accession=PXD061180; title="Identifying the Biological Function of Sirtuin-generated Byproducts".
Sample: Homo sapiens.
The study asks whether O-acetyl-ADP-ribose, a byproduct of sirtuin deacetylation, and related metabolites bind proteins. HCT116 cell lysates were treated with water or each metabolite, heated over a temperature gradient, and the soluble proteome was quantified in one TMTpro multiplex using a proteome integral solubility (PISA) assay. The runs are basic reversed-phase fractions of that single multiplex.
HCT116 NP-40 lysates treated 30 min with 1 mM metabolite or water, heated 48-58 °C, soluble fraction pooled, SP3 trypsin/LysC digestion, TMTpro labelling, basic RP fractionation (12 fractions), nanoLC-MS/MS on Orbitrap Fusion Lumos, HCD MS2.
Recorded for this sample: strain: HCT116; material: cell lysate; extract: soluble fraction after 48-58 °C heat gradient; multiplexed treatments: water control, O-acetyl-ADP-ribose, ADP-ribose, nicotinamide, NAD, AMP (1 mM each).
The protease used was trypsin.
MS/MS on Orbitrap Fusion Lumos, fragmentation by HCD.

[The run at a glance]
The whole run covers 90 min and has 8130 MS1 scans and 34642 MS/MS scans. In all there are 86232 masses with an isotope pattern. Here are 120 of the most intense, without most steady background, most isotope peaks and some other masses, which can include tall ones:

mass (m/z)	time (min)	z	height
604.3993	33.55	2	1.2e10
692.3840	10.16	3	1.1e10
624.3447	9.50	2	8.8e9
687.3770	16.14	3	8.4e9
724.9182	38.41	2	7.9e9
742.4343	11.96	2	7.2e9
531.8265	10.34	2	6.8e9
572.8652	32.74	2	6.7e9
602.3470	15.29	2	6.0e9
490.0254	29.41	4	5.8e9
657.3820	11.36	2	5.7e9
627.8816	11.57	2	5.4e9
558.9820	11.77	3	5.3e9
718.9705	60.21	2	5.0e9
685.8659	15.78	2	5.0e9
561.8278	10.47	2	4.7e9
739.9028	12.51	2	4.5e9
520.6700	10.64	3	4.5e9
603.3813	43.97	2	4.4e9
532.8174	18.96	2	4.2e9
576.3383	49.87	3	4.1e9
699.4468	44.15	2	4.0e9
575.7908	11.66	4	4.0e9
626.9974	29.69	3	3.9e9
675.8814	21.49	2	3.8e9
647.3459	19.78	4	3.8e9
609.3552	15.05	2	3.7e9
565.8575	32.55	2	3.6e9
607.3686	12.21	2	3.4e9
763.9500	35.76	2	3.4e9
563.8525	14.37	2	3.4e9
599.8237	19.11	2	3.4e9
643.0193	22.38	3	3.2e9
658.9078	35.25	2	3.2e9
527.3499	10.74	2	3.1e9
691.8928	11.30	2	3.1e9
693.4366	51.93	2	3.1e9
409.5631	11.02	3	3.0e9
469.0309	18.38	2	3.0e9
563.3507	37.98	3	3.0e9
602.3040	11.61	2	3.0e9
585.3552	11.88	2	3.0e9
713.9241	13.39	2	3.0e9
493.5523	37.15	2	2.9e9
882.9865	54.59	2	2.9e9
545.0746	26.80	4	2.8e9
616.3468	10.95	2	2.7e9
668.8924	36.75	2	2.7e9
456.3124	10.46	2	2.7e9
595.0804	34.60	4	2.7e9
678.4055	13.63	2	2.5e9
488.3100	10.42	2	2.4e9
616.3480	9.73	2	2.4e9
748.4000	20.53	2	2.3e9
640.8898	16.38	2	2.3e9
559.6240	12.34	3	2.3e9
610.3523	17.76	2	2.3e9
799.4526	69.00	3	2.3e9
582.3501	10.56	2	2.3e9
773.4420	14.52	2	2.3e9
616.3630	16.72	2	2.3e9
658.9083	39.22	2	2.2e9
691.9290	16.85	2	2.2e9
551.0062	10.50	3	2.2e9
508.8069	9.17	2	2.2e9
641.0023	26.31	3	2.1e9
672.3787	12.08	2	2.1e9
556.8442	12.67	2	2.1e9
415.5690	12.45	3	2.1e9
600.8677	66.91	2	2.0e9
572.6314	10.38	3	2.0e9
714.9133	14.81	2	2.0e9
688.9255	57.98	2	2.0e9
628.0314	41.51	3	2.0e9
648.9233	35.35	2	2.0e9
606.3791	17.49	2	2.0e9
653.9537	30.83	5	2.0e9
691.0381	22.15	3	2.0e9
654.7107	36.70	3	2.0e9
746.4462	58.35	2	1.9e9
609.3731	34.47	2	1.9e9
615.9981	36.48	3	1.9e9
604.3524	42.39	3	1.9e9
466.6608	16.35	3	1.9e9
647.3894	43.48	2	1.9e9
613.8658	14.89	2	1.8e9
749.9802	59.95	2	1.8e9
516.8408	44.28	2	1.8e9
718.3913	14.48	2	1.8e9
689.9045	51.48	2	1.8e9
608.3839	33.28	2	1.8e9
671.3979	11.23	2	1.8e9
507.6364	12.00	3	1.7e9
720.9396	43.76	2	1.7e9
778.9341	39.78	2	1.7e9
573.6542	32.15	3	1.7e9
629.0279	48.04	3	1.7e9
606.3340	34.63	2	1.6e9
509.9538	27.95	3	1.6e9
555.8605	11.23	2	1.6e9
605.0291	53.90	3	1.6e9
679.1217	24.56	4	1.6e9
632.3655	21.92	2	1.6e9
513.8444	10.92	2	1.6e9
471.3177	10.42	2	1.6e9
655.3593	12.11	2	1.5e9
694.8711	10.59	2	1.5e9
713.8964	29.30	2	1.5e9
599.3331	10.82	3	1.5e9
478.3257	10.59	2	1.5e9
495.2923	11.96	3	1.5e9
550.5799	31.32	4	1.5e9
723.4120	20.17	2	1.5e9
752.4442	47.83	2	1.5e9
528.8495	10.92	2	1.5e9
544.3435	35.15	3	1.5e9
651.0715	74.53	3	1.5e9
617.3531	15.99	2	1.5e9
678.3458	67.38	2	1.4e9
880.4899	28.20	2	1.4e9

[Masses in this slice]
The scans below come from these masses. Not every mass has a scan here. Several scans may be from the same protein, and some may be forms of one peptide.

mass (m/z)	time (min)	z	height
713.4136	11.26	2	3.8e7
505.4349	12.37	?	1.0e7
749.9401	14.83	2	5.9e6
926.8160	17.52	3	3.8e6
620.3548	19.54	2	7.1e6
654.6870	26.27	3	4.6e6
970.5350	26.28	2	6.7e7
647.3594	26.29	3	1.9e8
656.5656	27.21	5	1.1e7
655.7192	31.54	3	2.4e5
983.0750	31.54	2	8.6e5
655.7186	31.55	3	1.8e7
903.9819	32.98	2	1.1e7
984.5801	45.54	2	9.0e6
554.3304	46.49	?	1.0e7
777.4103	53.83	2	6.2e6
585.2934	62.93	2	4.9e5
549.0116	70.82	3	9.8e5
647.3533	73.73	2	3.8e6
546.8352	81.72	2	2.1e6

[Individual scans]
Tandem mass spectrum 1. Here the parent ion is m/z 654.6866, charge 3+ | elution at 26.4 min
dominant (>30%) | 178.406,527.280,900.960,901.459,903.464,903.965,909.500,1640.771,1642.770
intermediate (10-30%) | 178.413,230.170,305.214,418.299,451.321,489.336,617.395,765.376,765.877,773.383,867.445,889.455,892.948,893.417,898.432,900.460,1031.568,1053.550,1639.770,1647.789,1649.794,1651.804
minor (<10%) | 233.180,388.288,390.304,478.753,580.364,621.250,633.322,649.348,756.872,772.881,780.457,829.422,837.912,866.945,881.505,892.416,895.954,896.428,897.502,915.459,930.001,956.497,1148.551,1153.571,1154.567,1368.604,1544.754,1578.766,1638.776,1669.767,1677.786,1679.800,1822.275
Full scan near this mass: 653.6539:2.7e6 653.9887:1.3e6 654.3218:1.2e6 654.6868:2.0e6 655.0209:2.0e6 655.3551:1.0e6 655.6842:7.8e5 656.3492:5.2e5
Best hit: [+304.2071]-LAQYEPPQEEK[+304.2071], carrying a sodium ion in place of a proton (+21.982 Da) at an undetermined site
Estimated confidence: fairly confident, 90%
Peak identities: 451.321 (y1), 580.364 (y2), 956.497 (y5), 478.753 (y5++), 1053.550 (y6), 527.280 (y6++), 1544.754 (y10), 772.881 (y10++), 418.299 (b1), 489.336 (b2), 617.395 (b3), 780.457 (b4), 909.500 (b5), 390.304 (a1), 881.505 (a5), 305.214 (whole tag)

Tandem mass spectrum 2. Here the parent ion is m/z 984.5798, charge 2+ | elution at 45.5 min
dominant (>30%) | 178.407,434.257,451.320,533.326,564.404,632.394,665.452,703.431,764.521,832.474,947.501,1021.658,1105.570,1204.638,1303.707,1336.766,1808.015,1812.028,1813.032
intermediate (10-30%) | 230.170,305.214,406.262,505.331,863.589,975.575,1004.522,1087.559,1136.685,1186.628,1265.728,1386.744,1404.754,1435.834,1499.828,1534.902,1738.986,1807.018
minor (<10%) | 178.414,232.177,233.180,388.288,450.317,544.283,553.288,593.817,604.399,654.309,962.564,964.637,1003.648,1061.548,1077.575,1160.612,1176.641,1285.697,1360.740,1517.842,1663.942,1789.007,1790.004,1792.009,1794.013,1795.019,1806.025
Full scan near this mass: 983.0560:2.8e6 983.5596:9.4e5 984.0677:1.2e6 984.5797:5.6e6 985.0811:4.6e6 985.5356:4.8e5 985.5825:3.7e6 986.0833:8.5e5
Best hit: [+304.2071]-EVVAEDGTVVTIK[+304.2071]
Estimated confidence: confident, 99%
Peak identities: 451.320 (y1), 564.404 (y2), 665.452 (y3), 764.521 (y4), 863.589 (y5), 964.637 (y6), 1021.658 (y7), 1136.685 (y8), 1265.728 (y9), 1336.766 (y10), 1435.834 (y11), 1534.902 (y12), 434.257 (b1), 533.326 (b2), 632.394 (b3), 703.431 (b4), 832.474 (b5), 947.501 (b6), 1004.522 (b7), 1105.570 (b8), 1204.638 (b9), 1303.707 (b10), 1404.754 (b11), 1517.842 (b12), 1003.648 (y7-H2O), 1087.559 (b8-H2O), 1186.628 (b9-H2O), 1285.697 (b10-H2O), 1386.744 (b11-H2O), 1499.828 (b12-H2O), 406.262 (a1), 505.331 (a2), 604.399 (a3), 1077.575 (a8), 1176.641 (a9), 975.575 (precursor-H2O++), 305.214 (whole tag)

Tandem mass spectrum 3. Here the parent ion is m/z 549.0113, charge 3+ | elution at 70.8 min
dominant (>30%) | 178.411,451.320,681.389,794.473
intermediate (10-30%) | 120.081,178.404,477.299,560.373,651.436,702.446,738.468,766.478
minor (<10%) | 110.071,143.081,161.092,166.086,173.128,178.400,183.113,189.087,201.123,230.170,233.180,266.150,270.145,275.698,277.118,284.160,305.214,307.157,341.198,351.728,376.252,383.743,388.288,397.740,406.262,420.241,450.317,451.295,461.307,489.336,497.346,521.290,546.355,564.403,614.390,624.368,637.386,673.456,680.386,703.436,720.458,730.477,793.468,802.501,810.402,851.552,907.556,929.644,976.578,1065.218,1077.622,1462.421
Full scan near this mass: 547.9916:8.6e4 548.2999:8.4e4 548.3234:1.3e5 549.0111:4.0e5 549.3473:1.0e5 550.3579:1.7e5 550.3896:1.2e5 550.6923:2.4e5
Best hit: [+304.2071]-TAFGIISTVK[+304.2071]
Estimated confidence: confident, 99%
Peak identities: 451.320 (y1), 275.698 (y2++), 651.436 (y3), 738.468 (y4), 851.552 (y5), 406.262 (b1), 477.299 (b2), 624.368 (b3), 681.389 (b4), 794.473 (b5), 907.556 (b6), 720.458 (y4-H2O), 976.578 (b7-H2O), 1077.622 (b8-H2O), 766.478 (a5), 161.092 (int(ST-CO)), 173.128 (int(IS-CO)), 183.113 (int(IS-H2O)), 189.087 (int(ST)), 201.123 (int(IS)), 120.081 (imm(F)), 305.214 (whole tag)

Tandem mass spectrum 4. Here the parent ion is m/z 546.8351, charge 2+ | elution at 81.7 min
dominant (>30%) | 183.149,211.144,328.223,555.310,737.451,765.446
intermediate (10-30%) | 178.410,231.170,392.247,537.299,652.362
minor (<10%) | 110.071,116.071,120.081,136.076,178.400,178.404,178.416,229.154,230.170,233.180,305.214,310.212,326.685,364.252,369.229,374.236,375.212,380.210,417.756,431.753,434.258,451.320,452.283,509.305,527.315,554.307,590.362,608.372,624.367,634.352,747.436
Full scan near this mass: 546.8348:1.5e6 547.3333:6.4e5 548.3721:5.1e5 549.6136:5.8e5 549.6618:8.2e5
Best hit: [+304.2071]-SYPIPLV
Estimated confidence: confident, 98%
Peak identities: 231.170 (y2), 328.223 (y3), 392.247 (b1), 555.310 (b2), 652.362 (b3), 765.446 (b4), 310.212 (y3-H2O), 537.299 (b2-H2O), 634.352 (b3-H2O), 747.436 (b4-H2O), 364.252 (a1), 527.315 (a2), 624.367 (a3), 737.451 (a4), 183.149 (int(PI-CO)), 211.144 (int(PI)), 136.076 (imm(Y)), 305.214 (whole tag)

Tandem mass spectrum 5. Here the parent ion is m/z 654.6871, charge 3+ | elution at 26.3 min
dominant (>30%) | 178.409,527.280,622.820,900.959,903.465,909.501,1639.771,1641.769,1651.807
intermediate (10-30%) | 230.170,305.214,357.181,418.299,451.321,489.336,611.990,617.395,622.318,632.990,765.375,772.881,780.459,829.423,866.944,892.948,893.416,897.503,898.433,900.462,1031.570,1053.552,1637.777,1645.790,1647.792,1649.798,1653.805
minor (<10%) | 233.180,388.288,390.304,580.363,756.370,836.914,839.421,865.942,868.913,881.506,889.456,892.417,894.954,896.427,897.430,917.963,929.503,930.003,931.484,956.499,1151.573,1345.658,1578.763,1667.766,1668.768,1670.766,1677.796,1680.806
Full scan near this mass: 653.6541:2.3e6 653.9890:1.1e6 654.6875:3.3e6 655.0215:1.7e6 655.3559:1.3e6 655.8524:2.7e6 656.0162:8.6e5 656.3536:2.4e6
Best hit: not identified

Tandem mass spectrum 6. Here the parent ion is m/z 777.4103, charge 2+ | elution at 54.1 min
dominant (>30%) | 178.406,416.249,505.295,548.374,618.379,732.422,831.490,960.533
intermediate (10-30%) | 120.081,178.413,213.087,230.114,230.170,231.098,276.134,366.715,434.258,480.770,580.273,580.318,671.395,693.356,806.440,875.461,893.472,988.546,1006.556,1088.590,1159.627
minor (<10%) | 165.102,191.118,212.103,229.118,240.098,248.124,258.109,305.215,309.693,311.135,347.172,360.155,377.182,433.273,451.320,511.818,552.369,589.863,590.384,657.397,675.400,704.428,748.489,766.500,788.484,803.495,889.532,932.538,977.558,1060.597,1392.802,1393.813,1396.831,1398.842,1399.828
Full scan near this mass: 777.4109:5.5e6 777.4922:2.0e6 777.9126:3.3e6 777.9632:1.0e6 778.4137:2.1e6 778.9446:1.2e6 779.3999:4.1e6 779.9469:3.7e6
Best hit: [+304.2071]-EAINVEQAFQT
Estimated confidence: confident, 99%
Peak identities: 248.124 (y2), 434.258 (b1), 505.295 (b2), 618.379 (b3), 732.422 (b4), 831.490 (b5), 960.533 (b6), 1088.590 (b7), 1159.627 (b8), 230.114 (y2-H2O), 231.098 (y2-NH3), 377.182 (y3-H2O), 590.384 (a3), 704.428 (a4), 803.495 (a5), 932.538 (a6), 1060.597 (a7), 229.118 (int(VE)), 240.098 (int(EQ-H2O)), 258.109 (int(EQ)), 276.134 (int(FQ)), 347.172 (int(QAF)), 120.081 (imm(F)), 305.215 (whole tag)

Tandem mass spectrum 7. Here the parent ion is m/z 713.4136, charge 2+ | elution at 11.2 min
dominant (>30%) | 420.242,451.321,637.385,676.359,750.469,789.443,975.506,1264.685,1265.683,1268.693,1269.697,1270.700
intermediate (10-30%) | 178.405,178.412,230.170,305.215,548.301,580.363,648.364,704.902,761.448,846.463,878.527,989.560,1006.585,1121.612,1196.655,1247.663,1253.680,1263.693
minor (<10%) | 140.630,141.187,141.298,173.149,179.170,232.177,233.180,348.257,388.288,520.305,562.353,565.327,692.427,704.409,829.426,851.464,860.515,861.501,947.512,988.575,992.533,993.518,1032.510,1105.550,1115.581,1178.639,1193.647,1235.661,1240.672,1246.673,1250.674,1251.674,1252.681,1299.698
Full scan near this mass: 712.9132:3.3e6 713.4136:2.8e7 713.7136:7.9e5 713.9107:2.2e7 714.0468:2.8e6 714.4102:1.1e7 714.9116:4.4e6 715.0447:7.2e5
Best hit: [+304.2071]-DQQIGEK[+304.2071]
Estimated confidence: confident, 99%
Peak identities: 451.321 (y1), 580.363 (y2), 637.385 (y3), 750.469 (y4), 878.527 (y5), 1006.585 (y6), 420.242 (b1), 548.301 (b2), 676.359 (b3), 789.443 (b4), 846.463 (b5), 975.506 (b6), 562.353 (y2-H2O), 860.515 (y5-H2O), 861.501 (y5-NH3), 988.575 (y6-H2O), 989.560 (y6-NH3), 520.305 (a2), 648.364 (a3), 761.448 (a4), 947.512 (a6), 704.409 (precursor-H2O++), 704.902 (precursor-NH3++), 305.215 (whole tag)

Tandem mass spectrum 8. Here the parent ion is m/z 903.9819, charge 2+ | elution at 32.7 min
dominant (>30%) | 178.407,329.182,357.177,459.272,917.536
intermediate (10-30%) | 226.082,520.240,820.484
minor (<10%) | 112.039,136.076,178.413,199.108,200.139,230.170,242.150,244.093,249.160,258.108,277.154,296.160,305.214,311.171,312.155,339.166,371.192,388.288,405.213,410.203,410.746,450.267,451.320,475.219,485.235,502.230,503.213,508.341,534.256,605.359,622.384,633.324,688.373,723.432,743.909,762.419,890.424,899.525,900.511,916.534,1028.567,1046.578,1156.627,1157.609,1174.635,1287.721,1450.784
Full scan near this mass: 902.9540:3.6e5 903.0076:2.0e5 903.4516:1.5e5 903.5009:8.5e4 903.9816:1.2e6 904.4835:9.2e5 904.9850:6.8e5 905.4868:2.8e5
Best hit: [+42.0106]-SNIYIQEPPTNGK[+304.2071]
Estimated confidence: confident, 99%
Peak identities: 451.320 (y1), 508.341 (y2), 622.384 (y3), 723.432 (y4), 820.484 (y5), 917.536 (y6), 459.272 (y6++), 1046.578 (y7), 1174.635 (y8), 1287.721 (y9), 1450.784 (y10), 244.093 (b2), 357.177 (b3), 520.240 (b4), 633.324 (b5), 890.424 (b7), 605.359 (y3-NH3), 899.525 (y6-H2O), 900.511 (y6-NH3), 450.267 (y6-H2O++), 1028.567 (y7-H2O), 1156.627 (y8-H2O), 1157.609 (y8-NH3), 226.082 (b2-H2O), 339.166 (b3-H2O), 502.230 (b4-H2O), 503.213 (b4-NH3), 329.182 (a3), 199.108 (int(PT)), 242.150 (int(IQ)), 249.160 (int(IY-CO)), 258.108 (int(QE)), 277.154 (int(IY)), 296.160 (int(PPT)), 371.192 (int(IQE)), 405.213 (int(YIQ)), 410.203 (int(PPTN)), 534.256 (int(YIQE)), 136.076 (imm(Y)), 305.214 (whole tag)

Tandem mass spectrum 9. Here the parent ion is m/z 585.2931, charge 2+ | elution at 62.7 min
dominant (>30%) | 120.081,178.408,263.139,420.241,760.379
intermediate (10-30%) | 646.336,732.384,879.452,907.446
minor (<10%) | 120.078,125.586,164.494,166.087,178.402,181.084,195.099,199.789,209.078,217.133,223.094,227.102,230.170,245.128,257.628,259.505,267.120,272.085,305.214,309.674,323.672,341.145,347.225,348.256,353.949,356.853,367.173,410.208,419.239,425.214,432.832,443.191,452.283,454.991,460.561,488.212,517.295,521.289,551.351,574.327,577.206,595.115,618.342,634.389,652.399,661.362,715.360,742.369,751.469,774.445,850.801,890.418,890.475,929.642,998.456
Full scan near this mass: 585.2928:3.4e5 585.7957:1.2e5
Best hit: [+304.2071]-DPENFPF
Estimated confidence: confident, 99%
Peak identities: 166.087 (y1), 263.139 (y2), 410.208 (y3), 420.241 (b1), 517.295 (b2), 646.336 (b3), 760.379 (b4), 907.446 (b5), 245.128 (y2-H2O), 742.369 (b4-H2O), 890.418 (b5-NH3), 618.342 (a3), 732.384 (a4), 879.452 (a5), 227.102 (int(PE)), 341.145 (int(PEN)), 488.212 (int(PENF)), 120.081 (imm(F)), 305.214 (whole tag)

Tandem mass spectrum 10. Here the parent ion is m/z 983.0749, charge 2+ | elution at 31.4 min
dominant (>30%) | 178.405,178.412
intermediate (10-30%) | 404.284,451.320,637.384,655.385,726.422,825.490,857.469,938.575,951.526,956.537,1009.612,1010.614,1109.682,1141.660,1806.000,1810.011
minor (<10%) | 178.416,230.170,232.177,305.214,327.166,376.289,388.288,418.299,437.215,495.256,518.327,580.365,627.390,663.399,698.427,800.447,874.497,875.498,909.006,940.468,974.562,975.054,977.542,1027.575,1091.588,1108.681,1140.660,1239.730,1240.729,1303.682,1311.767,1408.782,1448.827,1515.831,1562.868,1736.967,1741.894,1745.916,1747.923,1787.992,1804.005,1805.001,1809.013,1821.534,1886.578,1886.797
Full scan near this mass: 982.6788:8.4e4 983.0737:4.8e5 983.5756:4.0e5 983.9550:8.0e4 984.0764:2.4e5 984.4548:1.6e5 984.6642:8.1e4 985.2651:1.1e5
Best hit: [+304.2071]-VNHAVLAVGYGEK[+304.2071]
Estimated confidence: confident, 99%
Peak identities: 451.320 (y1), 580.365 (y2), 637.384 (y3), 800.447 (y4), 857.469 (y5), 956.537 (y6), 1027.575 (y7), 1140.660 (y8), 1239.730 (y9), 404.284 (b1), 518.327 (b2), 655.385 (b3), 726.422 (b4), 825.490 (b5), 938.575 (b6), 1009.612 (b7), 1108.681 (b8), 376.289 (a1), 627.390 (a3), 698.427 (a4), 974.562 (precursor-NH3++), 305.214 (whole tag), 1010.614 (b7 M+1), 1141.660 (y8 M+1)

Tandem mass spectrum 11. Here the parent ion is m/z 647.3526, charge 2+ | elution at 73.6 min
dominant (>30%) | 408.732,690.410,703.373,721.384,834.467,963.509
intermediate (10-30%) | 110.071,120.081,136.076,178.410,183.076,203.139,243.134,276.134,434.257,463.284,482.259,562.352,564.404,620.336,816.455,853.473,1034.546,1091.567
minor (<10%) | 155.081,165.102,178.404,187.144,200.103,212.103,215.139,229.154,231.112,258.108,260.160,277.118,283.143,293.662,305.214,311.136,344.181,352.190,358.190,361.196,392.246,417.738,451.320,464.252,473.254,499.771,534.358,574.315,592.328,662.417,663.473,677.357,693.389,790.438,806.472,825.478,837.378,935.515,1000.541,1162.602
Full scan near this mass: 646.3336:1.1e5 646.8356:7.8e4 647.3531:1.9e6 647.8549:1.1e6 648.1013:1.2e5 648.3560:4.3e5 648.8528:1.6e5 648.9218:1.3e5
Best hit: [+304.2071]-EWTLEAGAL
Estimated confidence: confident, 99%
Peak identities: 203.139 (y2), 260.160 (y3), 434.257 (b1), 620.336 (b2), 721.384 (b3), 834.467 (b4), 963.509 (b5), 1034.546 (b6), 1091.567 (b7), 1162.602 (b8), 703.373 (b3-H2O), 816.455 (b4-H2O), 693.389 (a3), 806.472 (a4), 935.515 (a5), 187.144 (int(TL-CO)), 200.103 (int(AGA)), 215.139 (int(TL)), 243.134 (int(LE)), 258.108 (int(EAG)), 344.181 (int(TLE)), 305.214 (whole tag)

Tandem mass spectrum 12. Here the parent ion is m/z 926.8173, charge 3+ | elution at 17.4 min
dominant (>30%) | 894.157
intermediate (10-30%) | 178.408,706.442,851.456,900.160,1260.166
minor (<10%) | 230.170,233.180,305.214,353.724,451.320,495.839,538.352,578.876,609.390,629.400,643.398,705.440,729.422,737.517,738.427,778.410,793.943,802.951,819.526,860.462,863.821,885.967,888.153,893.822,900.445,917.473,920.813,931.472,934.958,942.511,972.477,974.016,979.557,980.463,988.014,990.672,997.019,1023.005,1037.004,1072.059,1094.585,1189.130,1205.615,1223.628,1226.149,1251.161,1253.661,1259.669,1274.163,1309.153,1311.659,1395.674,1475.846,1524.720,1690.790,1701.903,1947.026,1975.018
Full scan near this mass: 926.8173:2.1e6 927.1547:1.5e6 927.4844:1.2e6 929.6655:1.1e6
Best hit: [+304.2071]-K[+304.2071]PRPS[+79.9663]EGDEDC[+57.0215]LPASK[+304.2071]
Estimated confidence: confident, 99%
Peak identities: 451.320 (y1), 538.352 (y2), 609.390 (y3), 706.442 (y4), 353.724 (y4++), 819.526 (y5), 979.557 (y6), 1094.585 (y7), 1223.628 (y8), 1395.674 (y10), 1524.720 (y11), 737.517 (b1), 990.672 (b3), 495.839 (b3++), 778.410 (b8++), 900.445 (b10++), 980.463 (b11++), 1037.004 (b12++), 1205.615 (y8-H2O), 1690.790 (y13-H3PO4), 972.477 (y15-H3PO4++), 578.876 (b5-H3PO4++), 643.398 (b6-H3PO4++), 729.422 (b8-H3PO4++), 793.943 (b9-H3PO4++), 1701.903 (b10-H3PO4), 851.456 (b10-H3PO4++), 931.472 (b11-H3PO4++), 1975.018 (b12-H3PO4), 988.014 (b12-H3PO4++), 1072.059 (b14-H3PO4++), 894.157 (precursor-H3PO4+++), 920.813 (precursor-H2O+++), 305.214 (whole tag)

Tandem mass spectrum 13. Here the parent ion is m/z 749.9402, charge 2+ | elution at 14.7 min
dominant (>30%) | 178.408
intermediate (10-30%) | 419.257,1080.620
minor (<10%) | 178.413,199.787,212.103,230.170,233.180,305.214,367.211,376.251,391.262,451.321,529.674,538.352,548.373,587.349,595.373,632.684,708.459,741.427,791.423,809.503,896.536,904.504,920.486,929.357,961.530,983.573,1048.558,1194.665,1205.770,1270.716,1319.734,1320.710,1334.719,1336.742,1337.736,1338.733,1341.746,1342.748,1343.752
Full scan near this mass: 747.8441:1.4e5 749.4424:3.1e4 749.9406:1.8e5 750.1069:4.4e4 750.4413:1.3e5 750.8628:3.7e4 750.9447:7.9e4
Best hit: [+304.2071]-NPSSTLGSK[+304.2071]
Estimated confidence: confident, 99%
Peak identities: 451.321 (y1), 538.352 (y2), 595.373 (y3), 708.459 (y4), 809.503 (y5), 896.536 (y6), 983.573 (y7), 1080.620 (y8), 419.257 (b1), 791.423 (b5), 904.504 (b6), 961.530 (b7), 1048.558 (b8), 391.262 (a1), 741.427 (precursor-NH3++), 305.214 (whole tag)

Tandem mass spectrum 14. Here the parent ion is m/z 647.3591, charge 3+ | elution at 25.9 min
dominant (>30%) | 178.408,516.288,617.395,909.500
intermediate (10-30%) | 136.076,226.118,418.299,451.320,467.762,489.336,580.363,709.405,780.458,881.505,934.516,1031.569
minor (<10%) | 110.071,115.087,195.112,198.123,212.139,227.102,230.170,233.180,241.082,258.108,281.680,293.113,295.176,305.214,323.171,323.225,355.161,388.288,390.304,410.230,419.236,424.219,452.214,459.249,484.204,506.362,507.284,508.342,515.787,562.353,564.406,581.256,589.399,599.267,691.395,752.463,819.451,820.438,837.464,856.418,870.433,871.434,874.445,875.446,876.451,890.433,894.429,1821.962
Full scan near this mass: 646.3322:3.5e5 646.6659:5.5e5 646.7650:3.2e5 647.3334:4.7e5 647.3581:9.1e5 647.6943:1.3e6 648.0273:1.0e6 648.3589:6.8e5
Relative to scan 1, this peptide measures about 21.98 Da lighter. Shared peaks include that scan's b1, b2, b3, b4, b5, y1 and y2. Shifted by that mass, divided by the ion's charge: that scan's y5 to 934.516, y5++ to 467.762, y6 to 1031.569, y6++ to 516.288.
Best hit: [+304.2071]-LAQYEPPQEEK[+304.2071]
Estimated confidence: confident, 99%
Peak identities: 451.320 (y1), 580.363 (y2), 709.405 (y3), 837.464 (y4), 419.236 (y4++), 934.516 (y5), 467.762 (y5++), 1031.569 (y6), 516.288 (y6++), 418.299 (b1), 489.336 (b2), 617.395 (b3), 780.458 (b4), 909.500 (b5), 562.353 (y2-H2O), 281.680 (y2-H2O++), 691.395 (y3-H2O), 819.451 (y4-H2O), 820.438 (y4-NH3), 410.230 (y4-H2O++), 459.249 (y5-NH3++), 507.284 (y6-H2O++), 390.304 (a1), 589.399 (a3), 752.463 (a4), 881.505 (a5), 195.112 (int(PP)), 198.123 (int(PQ-CO)), 226.118 (int(PQ)), 227.102 (int(EP)), 258.108 (int(QE)), 293.113 (int(YE)), 323.171 (int(PPQ)), 355.161 (int(PQE)), 452.214 (int(EPPQ)), 484.204 (int(PQEE)), 581.256 (int(PPQEE)), 136.076 (imm(Y)), 305.214 (whole tag)

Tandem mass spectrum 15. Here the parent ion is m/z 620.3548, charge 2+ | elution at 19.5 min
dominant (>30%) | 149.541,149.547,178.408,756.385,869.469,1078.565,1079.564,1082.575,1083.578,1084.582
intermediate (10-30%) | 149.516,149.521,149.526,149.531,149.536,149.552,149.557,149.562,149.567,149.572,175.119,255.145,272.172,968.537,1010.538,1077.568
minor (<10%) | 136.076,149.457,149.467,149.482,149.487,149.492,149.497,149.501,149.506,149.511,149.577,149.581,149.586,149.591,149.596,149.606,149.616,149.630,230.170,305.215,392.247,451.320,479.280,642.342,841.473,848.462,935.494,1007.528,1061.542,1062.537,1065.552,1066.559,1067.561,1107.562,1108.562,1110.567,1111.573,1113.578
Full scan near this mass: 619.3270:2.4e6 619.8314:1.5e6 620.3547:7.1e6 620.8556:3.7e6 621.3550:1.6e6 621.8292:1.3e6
Best hit: [+304.2071]-SSYNLVPR
Estimated confidence: confident, 99%
Peak identities: 175.119 (y1), 272.172 (y2), 848.462 (y7), 392.247 (b1), 479.280 (b2), 642.342 (b3), 756.385 (b4), 869.469 (b5), 968.537 (b6), 255.145 (y2-NH3), 841.473 (a5), 136.076 (imm(Y)), 305.215 (whole tag)

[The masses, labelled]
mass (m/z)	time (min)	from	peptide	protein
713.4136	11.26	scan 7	[+304.2071]-DQQIGEK[+304.2071]	MCM2
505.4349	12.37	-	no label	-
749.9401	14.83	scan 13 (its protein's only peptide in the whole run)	[+304.2071]-NPSSTLGSK[+304.2071]	DCUN1D3 (rests on one peptide)
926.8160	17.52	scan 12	[+304.2071]-K[+304.2071]PRPS[+79.9663]EGDEDC[+57.0215]LPASK[+304.2071]	RPP30
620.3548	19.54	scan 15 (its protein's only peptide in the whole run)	[+304.2071]-SSYNLVPR	GNPAT (rests on one peptide)
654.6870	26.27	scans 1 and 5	[+304.2071]-LAQYEPPQEEK[+304.2071] with a sodium ion in place of a proton (+21.982 Da) (unlocalised)	MYCBP
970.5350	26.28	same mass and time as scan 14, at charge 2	[+304.2071]-LAQYEPPQEEK[+304.2071]	MYCBP
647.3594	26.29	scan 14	[+304.2071]-LAQYEPPQEEK[+304.2071]	MYCBP
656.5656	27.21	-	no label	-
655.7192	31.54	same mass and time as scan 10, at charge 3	[+304.2071]-VNHAVLAVGYGEK[+304.2071]	CTSH
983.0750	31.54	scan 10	[+304.2071]-VNHAVLAVGYGEK[+304.2071]	CTSH
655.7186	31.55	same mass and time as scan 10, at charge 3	[+304.2071]-VNHAVLAVGYGEK[+304.2071]	CTSH
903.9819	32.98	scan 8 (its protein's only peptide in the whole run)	[+42.0106]-SNIYIQEPPTNGK[+304.2071]	CWC27 (rests on one peptide)
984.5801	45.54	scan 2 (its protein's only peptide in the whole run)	[+304.2071]-EVVAEDGTVVTIK[+304.2071]	KLHDC4 (rests on one peptide)
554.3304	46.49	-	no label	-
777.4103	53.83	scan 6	[+304.2071]-EAINVEQAFQT	RAB7A
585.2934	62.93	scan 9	[+304.2071]-DPENFPF	RAB7A
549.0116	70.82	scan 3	[+304.2071]-TAFGIISTVK[+304.2071]	RPP30
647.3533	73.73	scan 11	[+304.2071]-EWTLEAGAL	MCM2
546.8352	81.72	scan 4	[+304.2071]-SYPIPLV	CTSH

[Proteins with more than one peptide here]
- Scans 3 and 12: 2 peptides of Ribonuclease P protein subunit p30 (RPP30, P78346). These scans cover residues 237-262 of its 268 residues.
- Scans 4 and 10: 2 peptides of Pro-cathepsin H (CTSH, P09668). These scans cover residues 279-291 and 329-335 of its 335 residues.
- Scans 6 and 9: 2 peptides of Ras-related protein Rab-7a (RAB7A, P51149). These scans cover residues 114-120 and 158-168 of its 207 residues.
- Scans 7 and 11: 2 peptides of DNA replication licensing factor MCM2 (MCM2, P49736). These scans cover residues 470-476 and 568-576 of its 904 residues.